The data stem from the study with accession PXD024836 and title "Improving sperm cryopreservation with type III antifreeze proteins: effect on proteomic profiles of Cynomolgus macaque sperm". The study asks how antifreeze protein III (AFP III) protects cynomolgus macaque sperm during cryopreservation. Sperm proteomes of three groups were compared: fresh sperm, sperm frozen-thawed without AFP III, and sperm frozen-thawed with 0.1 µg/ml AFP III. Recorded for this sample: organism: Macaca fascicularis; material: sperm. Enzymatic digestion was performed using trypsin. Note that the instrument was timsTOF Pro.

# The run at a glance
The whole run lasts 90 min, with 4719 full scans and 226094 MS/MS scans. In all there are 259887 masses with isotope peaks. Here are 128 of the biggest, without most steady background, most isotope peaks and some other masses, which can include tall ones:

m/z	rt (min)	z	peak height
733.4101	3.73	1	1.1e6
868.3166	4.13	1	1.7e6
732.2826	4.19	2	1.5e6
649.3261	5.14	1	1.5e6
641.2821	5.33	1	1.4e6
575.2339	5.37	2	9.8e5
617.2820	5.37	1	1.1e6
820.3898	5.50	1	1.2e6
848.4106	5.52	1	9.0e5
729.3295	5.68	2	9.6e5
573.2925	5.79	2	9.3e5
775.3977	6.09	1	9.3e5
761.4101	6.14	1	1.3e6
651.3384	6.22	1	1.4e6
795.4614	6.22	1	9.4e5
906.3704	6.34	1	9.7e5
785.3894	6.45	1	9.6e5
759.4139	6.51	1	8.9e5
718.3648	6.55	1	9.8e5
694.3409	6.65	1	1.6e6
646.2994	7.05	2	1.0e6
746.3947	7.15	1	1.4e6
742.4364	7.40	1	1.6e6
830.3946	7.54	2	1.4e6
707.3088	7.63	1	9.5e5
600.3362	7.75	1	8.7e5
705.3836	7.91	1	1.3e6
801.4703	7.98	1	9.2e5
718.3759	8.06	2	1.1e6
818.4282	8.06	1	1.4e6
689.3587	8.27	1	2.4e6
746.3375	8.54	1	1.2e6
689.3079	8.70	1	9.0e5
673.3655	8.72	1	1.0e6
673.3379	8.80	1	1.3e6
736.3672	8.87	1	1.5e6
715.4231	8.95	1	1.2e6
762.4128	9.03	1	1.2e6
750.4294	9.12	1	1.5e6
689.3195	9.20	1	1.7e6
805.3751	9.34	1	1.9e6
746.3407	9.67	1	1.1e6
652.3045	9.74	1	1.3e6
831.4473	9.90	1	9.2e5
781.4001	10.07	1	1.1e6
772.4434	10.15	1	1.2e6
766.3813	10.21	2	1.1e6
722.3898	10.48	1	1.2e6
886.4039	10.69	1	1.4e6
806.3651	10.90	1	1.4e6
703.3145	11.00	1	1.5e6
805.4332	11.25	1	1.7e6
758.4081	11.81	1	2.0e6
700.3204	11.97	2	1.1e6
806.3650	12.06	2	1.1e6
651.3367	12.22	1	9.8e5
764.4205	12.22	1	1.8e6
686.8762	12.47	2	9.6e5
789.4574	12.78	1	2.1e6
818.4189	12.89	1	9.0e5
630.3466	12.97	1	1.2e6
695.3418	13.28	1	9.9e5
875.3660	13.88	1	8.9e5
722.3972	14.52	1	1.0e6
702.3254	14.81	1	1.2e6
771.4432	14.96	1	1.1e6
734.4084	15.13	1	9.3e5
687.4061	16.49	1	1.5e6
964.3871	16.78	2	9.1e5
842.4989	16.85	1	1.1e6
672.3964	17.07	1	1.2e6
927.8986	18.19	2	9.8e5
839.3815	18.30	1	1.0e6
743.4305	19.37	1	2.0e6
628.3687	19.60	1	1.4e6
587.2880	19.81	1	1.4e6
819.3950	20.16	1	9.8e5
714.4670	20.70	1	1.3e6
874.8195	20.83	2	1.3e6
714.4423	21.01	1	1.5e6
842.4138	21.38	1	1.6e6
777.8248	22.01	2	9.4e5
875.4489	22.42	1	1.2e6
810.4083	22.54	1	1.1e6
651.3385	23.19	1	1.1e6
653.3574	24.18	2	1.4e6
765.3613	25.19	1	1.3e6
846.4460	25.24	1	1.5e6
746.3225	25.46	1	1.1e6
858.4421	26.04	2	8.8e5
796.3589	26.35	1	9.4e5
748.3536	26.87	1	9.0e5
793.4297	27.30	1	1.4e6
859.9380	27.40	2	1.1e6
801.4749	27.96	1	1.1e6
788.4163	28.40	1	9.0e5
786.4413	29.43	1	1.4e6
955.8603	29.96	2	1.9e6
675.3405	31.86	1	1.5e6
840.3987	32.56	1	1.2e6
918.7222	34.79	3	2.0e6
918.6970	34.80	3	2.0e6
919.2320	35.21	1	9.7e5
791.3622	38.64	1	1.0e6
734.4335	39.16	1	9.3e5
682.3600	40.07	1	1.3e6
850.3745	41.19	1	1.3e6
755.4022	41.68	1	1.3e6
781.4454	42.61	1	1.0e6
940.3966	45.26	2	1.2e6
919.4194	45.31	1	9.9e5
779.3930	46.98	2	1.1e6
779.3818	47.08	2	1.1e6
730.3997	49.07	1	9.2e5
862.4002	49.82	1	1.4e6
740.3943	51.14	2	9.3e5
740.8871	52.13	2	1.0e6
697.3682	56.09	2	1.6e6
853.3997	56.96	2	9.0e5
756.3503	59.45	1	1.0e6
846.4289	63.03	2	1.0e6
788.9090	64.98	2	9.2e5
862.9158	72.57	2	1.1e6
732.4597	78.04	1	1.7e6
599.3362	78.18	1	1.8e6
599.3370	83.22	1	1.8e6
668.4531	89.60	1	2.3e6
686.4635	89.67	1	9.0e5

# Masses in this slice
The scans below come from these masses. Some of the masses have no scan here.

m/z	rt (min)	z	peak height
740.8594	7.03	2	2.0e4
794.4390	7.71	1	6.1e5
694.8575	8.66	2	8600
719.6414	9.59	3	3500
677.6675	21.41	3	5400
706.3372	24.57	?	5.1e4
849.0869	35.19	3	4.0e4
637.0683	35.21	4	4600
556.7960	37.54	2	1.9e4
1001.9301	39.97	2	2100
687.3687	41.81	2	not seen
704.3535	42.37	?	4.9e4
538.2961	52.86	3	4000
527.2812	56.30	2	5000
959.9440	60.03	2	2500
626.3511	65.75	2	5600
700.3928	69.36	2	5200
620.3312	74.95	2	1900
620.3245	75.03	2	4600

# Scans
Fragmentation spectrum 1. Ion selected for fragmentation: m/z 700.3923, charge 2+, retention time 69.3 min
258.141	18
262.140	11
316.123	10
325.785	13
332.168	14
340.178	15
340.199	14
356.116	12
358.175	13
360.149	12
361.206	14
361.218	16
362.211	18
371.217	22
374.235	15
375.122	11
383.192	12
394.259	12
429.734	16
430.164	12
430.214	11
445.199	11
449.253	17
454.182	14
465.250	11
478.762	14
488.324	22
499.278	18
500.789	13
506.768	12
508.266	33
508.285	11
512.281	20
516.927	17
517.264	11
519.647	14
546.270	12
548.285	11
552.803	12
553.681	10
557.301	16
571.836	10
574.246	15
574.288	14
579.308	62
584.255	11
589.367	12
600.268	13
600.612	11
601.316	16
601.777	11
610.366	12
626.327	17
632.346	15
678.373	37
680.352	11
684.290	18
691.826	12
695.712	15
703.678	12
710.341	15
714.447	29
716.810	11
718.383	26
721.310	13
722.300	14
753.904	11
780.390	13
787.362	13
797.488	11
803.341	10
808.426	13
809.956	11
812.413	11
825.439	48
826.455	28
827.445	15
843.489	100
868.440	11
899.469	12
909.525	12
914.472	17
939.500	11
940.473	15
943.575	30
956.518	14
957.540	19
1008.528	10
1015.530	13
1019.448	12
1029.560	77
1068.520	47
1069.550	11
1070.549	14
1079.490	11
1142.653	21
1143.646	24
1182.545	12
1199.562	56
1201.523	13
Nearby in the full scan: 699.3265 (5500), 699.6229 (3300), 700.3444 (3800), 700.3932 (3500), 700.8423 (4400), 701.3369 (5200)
Fragment ions:
374.235,y_4
714.447,y_7
843.489,y_8
1029.560,y_9
1142.653,y_10
571.836,y_10^2
258.141,b_3
557.301,b_5
826.455,y_8-NH3
506.768,y_9-NH3^2
1008.528,b_9-H2O
Best match: ASVLWENLLAVGK
Estimated probability: 0.65

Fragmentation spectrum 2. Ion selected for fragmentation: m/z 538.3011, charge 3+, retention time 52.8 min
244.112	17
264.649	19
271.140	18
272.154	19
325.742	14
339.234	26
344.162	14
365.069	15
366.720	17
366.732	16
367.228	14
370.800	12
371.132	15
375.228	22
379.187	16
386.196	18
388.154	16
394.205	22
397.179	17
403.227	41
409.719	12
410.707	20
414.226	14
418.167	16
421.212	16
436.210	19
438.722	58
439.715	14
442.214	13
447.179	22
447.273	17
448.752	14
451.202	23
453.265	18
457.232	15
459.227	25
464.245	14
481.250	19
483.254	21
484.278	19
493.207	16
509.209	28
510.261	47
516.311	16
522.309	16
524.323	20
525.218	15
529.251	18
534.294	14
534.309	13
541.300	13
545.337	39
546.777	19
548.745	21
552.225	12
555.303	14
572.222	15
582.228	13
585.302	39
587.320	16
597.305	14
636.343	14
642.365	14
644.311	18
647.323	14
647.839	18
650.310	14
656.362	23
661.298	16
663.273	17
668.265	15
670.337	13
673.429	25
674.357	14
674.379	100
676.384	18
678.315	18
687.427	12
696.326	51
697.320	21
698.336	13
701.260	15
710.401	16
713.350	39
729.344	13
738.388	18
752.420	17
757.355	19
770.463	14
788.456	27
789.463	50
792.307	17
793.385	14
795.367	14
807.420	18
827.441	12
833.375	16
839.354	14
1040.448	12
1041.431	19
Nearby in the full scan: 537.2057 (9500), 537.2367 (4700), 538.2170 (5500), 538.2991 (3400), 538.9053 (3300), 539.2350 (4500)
Fragment ions: no assignments
Best match: unknown

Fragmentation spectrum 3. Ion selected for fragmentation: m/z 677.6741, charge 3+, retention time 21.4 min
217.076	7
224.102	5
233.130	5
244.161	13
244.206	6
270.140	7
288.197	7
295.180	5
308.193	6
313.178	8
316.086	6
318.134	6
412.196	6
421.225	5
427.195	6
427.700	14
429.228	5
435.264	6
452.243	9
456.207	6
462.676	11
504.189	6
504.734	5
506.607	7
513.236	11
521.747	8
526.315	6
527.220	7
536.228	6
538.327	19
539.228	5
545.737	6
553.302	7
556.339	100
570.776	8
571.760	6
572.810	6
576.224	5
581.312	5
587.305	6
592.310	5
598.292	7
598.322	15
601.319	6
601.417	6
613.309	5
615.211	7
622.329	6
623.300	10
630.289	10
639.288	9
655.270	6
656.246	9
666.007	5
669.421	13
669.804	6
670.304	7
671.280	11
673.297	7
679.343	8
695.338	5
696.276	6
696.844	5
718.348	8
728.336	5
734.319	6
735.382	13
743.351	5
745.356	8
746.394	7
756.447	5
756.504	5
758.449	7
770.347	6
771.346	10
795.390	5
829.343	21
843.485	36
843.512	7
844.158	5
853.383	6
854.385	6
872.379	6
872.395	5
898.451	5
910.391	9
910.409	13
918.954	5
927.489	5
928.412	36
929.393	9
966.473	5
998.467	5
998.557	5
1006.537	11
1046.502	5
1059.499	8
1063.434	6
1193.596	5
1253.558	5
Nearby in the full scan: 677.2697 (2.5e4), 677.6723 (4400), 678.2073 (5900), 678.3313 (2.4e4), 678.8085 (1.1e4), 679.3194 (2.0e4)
Fragment ions:
244.161,y_2
556.339,y_5
669.421,y_6
756.447,y_7
843.485,y_8
1006.537,y_9
966.473,y_18^2
770.347,b_7
928.412,b_9
538.327,y_5-H2O
622.329,y_12-H2O^2
795.390,y_15-NH3^2
623.300,b_6-H2O
853.383,b_8-H2O
910.409,b_9-H2O
671.280,int(PVEESE)
854.385,b_8-H2O 13C
Best match: VPVEESETGPYSSIPSKPK
Estimated probability: 0.99

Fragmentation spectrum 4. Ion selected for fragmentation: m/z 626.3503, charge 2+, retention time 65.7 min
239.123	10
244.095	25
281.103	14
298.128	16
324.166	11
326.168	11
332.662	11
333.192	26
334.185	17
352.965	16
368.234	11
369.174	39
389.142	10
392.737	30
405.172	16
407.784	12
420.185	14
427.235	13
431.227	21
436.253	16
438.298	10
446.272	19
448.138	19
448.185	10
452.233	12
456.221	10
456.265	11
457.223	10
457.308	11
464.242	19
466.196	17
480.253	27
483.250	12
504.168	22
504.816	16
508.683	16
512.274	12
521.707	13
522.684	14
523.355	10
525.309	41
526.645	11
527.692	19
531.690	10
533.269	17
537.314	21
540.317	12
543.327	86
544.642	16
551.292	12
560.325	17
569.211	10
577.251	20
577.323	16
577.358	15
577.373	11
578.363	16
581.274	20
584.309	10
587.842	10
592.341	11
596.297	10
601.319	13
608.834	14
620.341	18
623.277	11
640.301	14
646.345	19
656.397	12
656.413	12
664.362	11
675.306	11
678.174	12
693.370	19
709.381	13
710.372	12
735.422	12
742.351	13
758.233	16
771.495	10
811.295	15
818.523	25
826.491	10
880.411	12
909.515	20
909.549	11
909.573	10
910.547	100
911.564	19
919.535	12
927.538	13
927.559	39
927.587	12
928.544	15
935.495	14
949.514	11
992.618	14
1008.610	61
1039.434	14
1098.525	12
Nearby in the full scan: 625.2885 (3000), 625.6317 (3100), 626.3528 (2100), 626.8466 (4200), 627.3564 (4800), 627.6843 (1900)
Fragment ions: no assignments
Best match: no peptide assigned

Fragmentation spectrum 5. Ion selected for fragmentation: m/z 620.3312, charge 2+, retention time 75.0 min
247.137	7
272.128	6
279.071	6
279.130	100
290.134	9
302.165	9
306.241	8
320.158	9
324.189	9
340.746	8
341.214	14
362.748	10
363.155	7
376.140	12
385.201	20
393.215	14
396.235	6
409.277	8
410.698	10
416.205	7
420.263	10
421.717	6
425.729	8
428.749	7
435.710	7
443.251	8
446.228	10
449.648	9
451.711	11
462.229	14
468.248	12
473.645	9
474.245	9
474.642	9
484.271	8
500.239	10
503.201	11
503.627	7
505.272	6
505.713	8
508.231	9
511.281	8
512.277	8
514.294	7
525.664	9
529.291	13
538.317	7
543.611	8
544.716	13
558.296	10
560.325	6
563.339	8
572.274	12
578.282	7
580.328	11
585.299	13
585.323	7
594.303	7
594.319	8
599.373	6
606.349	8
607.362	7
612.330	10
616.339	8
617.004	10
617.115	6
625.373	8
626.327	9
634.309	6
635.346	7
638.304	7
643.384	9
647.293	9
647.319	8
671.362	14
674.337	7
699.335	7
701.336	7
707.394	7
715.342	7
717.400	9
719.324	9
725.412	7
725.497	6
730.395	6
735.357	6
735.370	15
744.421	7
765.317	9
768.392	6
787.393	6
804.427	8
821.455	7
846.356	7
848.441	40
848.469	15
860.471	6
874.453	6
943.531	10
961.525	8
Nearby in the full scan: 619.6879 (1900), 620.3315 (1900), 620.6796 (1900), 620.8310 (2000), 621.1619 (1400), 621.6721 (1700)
Fragment ions:
279.130,y_2
320.158,b_3
508.231,b_5
735.370,b_7
848.441,b_8
961.525,b_9
Best match: AFTSTLNLLPY
Estimated probability: 0.98

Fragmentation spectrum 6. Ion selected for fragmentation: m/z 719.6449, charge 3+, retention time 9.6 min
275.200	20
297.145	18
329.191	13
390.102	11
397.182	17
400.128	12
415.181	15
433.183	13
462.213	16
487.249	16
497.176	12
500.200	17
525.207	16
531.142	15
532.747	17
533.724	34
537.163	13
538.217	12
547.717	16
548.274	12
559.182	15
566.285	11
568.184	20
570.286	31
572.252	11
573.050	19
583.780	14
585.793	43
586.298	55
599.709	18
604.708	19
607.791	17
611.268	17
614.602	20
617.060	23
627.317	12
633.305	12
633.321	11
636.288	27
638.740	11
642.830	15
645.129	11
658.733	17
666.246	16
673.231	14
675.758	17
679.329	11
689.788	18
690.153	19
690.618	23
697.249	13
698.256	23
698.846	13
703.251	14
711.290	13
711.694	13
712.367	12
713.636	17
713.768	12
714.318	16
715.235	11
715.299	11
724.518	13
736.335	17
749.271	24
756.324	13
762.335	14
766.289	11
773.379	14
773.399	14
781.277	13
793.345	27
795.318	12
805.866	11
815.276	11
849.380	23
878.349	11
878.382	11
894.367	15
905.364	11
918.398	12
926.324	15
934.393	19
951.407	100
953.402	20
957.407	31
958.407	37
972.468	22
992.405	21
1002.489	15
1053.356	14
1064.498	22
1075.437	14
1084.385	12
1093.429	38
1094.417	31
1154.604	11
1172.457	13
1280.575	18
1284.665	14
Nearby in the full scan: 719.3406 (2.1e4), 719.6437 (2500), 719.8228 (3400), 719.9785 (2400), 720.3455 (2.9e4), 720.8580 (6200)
Fragment ions:
633.321,y_5
793.345,y_6
397.182,y_6^2
951.407,y_8
1064.498,y_9
532.747,y_9^2
1280.575,y_11
957.407,y_17^2
762.335,b_7
992.405,b_9
1093.429,b_10
934.393,y_8-NH3
689.788,y_12-NH3^2
1075.437,b_10-H2O
538.217,b_10-H2O^2
713.636,parent-H2O^3
390.102,int(C(cam)ND)
433.183,int(KGC(cam)S)
Best match: DKGC(cam)STLDDTIGTC(cam)NDEKK
Estimated probability: 0.90

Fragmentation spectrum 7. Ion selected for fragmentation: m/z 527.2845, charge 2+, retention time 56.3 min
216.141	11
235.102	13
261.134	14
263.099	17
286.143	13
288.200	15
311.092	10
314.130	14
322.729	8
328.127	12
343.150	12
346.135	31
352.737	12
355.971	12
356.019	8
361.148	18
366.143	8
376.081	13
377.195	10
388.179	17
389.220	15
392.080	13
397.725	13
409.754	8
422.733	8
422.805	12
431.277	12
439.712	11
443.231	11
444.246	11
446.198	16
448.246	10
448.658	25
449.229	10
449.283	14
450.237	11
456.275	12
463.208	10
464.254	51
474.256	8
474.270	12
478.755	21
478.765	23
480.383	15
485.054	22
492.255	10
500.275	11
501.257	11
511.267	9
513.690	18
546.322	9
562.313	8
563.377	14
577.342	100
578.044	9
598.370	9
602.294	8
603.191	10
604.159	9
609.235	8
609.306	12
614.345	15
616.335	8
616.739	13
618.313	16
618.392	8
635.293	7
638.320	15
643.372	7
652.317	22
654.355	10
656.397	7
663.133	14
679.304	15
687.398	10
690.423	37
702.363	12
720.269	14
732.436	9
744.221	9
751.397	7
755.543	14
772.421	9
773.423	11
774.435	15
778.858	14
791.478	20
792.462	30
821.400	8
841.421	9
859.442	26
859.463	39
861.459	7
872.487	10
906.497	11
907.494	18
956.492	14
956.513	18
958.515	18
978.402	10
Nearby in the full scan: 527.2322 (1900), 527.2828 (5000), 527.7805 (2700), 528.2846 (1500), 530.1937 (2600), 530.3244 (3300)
Fragment ions:
464.254,y_4
577.342,y_5
690.423,y_6
791.478,y_7
906.497,y_8
263.099,b_2
774.435,y_7-NH3
346.135,b_3-H2O
235.102,a_2
Best match: FDTLLAAFR
Estimated probability: 0.98

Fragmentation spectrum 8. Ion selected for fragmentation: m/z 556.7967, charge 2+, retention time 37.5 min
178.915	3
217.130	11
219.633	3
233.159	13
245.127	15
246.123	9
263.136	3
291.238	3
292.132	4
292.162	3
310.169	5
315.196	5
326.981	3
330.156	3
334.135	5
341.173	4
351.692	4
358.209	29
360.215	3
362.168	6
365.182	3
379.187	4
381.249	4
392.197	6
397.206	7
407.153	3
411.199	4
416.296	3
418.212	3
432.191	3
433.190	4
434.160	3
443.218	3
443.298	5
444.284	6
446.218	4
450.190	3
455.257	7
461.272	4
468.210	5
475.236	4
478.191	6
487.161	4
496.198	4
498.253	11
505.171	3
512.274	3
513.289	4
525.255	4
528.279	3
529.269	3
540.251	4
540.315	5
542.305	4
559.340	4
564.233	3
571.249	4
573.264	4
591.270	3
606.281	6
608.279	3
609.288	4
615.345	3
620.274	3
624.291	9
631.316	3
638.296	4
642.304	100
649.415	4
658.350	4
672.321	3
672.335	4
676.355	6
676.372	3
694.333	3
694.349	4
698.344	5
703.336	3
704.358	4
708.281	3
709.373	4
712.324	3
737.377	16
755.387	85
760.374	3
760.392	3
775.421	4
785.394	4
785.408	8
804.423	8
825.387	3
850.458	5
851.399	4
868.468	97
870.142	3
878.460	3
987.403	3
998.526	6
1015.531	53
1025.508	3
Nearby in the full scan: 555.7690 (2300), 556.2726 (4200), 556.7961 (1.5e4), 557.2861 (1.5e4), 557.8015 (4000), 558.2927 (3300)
Fragment ions:
397.206,y_3
498.253,y_4
642.304,y_6
755.387,y_7
868.468,y_8
1015.531,y_9
245.127,b_2
358.209,b_3
615.345,b_6
292.162,y_2-H2O
624.291,y_6-H2O
737.377,y_7-H2O
850.458,y_8-H2O
540.315,b_5-H2O
785.408,b_8-H2O
217.130,a_2
461.272,int(FLLS)
Best match: PFLLSGTSYK
Estimated probability: 0.99

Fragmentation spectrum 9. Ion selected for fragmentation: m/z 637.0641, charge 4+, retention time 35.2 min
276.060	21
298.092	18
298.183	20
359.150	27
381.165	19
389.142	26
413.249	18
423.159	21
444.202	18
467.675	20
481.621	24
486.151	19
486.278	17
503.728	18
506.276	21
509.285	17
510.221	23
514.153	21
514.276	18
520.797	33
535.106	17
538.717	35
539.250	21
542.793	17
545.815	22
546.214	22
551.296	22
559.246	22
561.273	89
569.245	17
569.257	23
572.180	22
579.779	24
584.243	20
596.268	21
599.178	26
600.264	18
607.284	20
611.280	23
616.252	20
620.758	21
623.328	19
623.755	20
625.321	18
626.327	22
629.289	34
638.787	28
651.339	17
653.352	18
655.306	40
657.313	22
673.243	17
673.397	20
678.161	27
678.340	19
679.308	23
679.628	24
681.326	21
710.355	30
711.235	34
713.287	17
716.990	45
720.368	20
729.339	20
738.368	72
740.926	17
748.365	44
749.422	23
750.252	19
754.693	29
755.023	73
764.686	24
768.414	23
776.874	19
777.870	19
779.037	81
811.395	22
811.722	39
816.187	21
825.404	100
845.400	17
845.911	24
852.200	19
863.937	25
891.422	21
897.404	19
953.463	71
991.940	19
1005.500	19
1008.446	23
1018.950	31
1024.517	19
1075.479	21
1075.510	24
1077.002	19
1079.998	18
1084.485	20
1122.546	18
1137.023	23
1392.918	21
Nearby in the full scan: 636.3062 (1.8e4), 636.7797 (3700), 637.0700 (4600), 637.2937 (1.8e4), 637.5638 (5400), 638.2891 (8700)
Fragment ions:
651.339,y_5
738.368,y_6
825.404,y_7
953.463,y_8
1024.517,y_9
561.273,y_10^2
625.321,y_11^2
776.874,y_14^2
845.400,y_15^2
679.308,y_18^3
716.990,y_19^3
754.693,y_20^3
811.395,y_22^3
720.368,y_6-H2O
710.355,y_13-H2O^2
1122.546,y_20-H2O^2
755.023,y_20^3 13C
811.722,y_22^3 13C
Best match: LVALLDC(cam)AHDSTKPAQSSLYEAR
Estimated probability: 0.99

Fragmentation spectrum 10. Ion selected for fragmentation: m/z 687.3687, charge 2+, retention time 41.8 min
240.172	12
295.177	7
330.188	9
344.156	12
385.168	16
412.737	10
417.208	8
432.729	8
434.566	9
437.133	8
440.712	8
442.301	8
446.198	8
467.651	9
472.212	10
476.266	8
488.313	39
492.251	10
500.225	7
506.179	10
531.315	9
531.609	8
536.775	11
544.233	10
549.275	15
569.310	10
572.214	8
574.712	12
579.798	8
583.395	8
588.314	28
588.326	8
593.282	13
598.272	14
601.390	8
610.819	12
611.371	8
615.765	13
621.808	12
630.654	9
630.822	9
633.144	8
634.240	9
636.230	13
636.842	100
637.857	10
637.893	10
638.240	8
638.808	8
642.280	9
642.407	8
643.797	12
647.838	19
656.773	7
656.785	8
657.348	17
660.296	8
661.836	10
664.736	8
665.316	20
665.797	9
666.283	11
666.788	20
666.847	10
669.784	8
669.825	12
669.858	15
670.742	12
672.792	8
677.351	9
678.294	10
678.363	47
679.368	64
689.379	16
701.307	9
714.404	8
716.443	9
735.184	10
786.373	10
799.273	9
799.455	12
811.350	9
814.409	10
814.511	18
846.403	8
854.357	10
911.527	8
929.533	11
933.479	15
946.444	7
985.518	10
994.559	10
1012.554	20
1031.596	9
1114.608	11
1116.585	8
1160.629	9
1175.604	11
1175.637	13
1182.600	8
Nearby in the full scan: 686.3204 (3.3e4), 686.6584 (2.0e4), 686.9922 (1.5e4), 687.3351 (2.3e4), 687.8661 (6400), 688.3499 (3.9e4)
Fragment ions:
488.313,y_4
814.511,y_7
929.533,y_8
1175.637,y_10
588.326,y_10^2
636.842,y_11^2
985.518,b_9
583.395,y_5-H2O
911.527,y_8-H2O
994.559,y_9-H2O
344.156,b_3-H2O
1182.600,b_11-NH3
678.363,parent-H2O^2
Best match: TPYT(-h2o)DVNIVTIR
Estimated probability: 0.30
Close rivals: TPYTD(-h2o)VNIVTIR 0.10
These differ only in where the modification sits.

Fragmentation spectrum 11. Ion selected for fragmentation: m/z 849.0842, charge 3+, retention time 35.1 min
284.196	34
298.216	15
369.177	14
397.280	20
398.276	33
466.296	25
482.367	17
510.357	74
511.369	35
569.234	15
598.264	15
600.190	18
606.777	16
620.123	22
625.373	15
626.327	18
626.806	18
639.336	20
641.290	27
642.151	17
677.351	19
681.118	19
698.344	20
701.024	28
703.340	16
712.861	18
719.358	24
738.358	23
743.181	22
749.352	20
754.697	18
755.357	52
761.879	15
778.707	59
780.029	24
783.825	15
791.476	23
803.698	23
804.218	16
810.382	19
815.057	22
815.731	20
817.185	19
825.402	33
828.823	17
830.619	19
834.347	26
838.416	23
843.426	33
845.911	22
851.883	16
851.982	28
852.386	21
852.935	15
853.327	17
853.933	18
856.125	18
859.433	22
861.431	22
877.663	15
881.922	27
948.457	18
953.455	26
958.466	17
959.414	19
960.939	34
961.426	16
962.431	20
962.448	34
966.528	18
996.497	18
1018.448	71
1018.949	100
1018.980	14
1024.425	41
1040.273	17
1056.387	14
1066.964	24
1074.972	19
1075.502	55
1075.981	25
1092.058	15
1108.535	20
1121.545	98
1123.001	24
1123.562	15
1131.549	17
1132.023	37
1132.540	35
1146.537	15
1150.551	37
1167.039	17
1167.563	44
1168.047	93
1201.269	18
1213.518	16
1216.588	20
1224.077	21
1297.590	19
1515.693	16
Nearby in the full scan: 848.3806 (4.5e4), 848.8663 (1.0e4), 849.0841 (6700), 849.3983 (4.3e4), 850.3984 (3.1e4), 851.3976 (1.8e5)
The same neutral mass as scan 9, at another charge and at about the same time. Shared peaks include scan 9's y_6, y_7 and y_8.
Fragment ions:
738.358,y_6
825.402,y_7
953.455,y_8
1121.545,y_10
719.358,y_13^2
960.939,y_17^2
1018.448,y_18^2
1074.972,y_19^2
1131.549,y_20^2
1167.039,y_21^2
1216.588,y_22^2
284.196,b_3
397.280,b_4
510.357,b_5
625.373,b_6
1108.535,b_10
712.861,b_13^2
1150.551,b_21^2
1123.001,y_20-NH3^2
482.367,a_5
843.426,parent-NH3^3
1018.949,y_18^2 13C
Best match: LVALLDC(cam)AHDSTKPAQSSLYEAR
Estimated probability: 0.90

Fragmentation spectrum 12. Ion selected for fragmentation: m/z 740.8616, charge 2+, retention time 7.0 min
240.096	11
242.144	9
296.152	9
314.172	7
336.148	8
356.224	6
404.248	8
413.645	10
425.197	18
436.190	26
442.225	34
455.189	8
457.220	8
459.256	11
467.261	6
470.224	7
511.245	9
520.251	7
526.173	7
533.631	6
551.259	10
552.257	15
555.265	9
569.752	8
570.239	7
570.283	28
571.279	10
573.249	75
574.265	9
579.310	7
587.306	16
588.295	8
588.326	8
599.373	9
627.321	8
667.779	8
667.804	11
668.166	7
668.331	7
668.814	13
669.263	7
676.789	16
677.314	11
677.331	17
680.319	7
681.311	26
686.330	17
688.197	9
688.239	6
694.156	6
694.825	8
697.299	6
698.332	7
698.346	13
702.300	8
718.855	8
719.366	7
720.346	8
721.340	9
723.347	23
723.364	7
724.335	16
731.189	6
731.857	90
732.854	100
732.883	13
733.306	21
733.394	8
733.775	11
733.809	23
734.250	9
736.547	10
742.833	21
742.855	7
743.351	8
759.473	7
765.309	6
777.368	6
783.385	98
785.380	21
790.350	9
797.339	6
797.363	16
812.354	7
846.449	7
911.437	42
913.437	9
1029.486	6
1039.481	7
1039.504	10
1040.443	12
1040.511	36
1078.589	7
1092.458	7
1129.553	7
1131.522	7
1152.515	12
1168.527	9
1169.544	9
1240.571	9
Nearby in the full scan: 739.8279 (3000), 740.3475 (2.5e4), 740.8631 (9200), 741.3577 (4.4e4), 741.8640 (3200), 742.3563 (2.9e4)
Fragment ions:
436.190,y_3
573.249,y_4
686.330,y_5
783.385,y_6
911.437,y_7
1039.504,y_8
520.251,y_8^2
1168.527,y_9
242.144,b_2
442.225,b_4
570.283,b_5
698.346,b_6
668.331,y_5-H2O
511.245,y_8-H2O^2
296.152,b_3-NH3
425.197,b_4-NH3
680.319,b_6-H2O
681.311,b_6-NH3
777.368,b_7-H2O
1129.553,b_10-NH3
731.857,parent-H2O^2
Best match: QLAEQQPIHTC(cam)R
Estimated probability: 0.99

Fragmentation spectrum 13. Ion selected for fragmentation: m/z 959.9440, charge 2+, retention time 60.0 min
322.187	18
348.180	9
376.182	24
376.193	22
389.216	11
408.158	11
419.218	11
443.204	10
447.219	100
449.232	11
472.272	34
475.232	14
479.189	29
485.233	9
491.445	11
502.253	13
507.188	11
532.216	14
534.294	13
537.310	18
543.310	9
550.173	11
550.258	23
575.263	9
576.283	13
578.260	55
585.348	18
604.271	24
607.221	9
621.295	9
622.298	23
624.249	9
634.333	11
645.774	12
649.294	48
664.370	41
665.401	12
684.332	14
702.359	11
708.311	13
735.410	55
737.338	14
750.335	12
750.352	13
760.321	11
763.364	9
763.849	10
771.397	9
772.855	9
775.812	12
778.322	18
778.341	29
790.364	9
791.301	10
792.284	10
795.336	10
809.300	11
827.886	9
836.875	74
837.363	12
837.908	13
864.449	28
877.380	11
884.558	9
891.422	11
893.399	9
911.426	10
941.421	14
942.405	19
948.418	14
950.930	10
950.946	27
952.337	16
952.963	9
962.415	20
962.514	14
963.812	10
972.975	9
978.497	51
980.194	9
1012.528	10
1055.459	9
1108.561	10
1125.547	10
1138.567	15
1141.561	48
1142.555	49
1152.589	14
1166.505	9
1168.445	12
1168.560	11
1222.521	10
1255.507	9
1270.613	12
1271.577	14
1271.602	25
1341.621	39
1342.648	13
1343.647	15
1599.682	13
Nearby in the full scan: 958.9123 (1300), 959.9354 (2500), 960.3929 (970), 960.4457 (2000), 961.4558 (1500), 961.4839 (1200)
Fragment ions:
322.187,y_2
664.370,y_5
735.410,y_6
864.449,y_7
978.497,y_8
1141.561,y_9
1270.613,y_10
1341.621,y_11
836.875,y_14^2
376.182,b_3
447.219,b_4
578.260,b_5
649.294,b_6
778.341,b_7
941.421,b_8
1055.459,b_9
1255.507,b_11
763.364,y_13-H2O^2
763.849,y_13-NH3^2
827.886,y_14-H2O^2
760.321,b_7-H2O
1166.505,b_10-H2O
950.946,parent-H2O^2
1142.555,y_9 13C
Best match: FVEAMAEYNEAQTLFR
Estimated probability: 0.99

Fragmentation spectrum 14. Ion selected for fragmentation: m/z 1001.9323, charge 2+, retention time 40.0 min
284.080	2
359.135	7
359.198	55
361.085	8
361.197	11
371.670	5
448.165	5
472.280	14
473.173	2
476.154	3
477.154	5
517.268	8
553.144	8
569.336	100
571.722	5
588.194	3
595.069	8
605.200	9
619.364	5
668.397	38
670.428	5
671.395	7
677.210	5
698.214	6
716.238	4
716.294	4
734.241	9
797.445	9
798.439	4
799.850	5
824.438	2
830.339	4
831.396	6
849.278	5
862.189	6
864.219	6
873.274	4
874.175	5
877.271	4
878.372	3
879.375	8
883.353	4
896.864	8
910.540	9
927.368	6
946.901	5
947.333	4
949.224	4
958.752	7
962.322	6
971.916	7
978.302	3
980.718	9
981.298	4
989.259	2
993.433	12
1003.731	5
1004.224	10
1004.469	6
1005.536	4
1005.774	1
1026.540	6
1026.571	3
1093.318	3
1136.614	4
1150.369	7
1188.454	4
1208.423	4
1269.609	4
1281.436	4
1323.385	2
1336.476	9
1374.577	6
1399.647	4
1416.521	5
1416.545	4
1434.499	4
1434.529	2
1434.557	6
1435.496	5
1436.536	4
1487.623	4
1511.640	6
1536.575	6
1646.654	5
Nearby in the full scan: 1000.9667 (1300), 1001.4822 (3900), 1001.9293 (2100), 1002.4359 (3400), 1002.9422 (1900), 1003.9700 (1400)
Fragment ions:
359.198,y_3
472.280,y_4
569.336,y_5
668.397,y_6
797.445,y_7
910.540,y_8
1269.609,y_11
476.154,b_5
605.200,b_6
734.241,b_7
849.278,b_8
978.302,b_9
1093.318,b_10
1434.529,b_13
1136.614,y_10-H2O
716.238,b_7-H2O
1416.521,b_13-H2O
448.165,a_5
993.433,parent-NH3^2
Best match: GDSESEEDEDLEVPIPSR
Estimated probability: 0.99

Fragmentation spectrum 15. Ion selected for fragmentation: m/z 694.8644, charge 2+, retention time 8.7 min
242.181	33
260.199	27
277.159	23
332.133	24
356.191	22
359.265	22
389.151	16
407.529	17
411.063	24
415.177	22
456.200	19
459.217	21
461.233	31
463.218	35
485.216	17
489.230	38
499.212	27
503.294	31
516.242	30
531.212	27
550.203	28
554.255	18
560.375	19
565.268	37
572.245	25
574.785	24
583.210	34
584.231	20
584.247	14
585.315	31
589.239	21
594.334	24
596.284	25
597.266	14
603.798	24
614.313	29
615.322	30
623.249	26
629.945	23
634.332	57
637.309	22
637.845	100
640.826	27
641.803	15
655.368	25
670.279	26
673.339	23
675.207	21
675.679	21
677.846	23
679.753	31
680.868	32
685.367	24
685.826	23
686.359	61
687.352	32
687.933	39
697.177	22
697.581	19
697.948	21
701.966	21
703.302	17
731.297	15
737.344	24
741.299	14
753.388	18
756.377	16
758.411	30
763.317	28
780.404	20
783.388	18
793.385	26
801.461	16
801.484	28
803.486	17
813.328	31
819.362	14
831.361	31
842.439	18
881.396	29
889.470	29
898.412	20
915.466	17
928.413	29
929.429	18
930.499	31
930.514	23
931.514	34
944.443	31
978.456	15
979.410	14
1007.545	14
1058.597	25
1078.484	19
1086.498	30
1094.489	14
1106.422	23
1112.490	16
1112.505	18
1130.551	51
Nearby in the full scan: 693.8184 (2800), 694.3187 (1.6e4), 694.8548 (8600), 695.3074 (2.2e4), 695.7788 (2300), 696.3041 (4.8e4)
Fragment ions:
260.199,y_2
359.265,y_3
801.484,y_7
930.514,y_8
594.334,y_10^2
637.845,y_11^2
459.217,b_4
565.268,b_10^2
813.328,b_7-NH3
463.218,b_8-H2O^2
1112.505,b_10-NH3
686.359,parent-NH3^2
Best match: NSEKENQLSVIK
Estimated probability: 0.95

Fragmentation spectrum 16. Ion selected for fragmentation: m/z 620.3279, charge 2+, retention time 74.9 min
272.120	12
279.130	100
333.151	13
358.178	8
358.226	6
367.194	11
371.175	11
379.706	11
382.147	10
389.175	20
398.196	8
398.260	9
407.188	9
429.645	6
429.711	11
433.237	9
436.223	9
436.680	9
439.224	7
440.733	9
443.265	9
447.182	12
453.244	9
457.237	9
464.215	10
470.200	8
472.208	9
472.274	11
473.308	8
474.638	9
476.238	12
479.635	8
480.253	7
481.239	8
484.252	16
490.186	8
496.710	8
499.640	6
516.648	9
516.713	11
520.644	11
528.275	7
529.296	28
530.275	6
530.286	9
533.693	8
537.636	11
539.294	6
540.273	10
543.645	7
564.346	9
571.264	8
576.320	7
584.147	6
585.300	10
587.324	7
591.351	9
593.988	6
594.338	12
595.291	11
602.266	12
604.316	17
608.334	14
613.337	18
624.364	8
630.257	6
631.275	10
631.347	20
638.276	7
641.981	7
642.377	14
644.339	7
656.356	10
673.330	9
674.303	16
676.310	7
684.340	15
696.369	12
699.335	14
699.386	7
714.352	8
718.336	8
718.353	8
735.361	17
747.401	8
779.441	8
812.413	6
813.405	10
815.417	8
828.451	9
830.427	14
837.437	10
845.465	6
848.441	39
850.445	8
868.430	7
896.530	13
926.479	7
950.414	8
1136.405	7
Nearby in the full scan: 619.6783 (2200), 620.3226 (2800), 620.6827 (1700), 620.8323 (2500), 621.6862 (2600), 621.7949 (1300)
Same precursor as scan 5 and at about the same time. Recurring here: scan 5's b_7, b_8 and y_2.
Fragment ions:
279.130,y_2
407.188,b_4
735.361,b_7
848.441,b_8
389.175,b_4-H2O
718.336,b_7-NH3
830.427,b_8-H2O
Best match: AFTSTLNLLPY
Estimated probability: 0.60

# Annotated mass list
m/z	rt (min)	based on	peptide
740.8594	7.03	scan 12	QLAEQQPIHTC(cam)R
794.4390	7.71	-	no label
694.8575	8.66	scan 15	NSEKENQLSVIK
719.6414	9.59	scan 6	DKGC(cam)STLDDTIGTC(cam)NDEKK
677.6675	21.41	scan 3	VPVEESETGPYSSIPSKPK
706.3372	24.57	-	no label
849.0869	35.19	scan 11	LVALLDC(cam)AHDSTKPAQSSLYEAR
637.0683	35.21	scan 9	LVALLDC(cam)AHDSTKPAQSSLYEAR
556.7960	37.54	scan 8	PFLLSGTSYK
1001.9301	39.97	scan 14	GDSESEEDEDLEVPIPSR
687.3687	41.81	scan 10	TPYT(-h2o)DVNIVTIR (only a guess)
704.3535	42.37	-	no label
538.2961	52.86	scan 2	no label
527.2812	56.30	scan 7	FDTLLAAFR
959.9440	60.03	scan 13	FVEAMAEYNEAQTLFR
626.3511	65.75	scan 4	no label
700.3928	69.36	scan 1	ASVLWENLLAVGK (uncertain)
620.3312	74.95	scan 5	AFTSTLNLLPY
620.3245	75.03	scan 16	AFTSTLNLLPY (uncertain)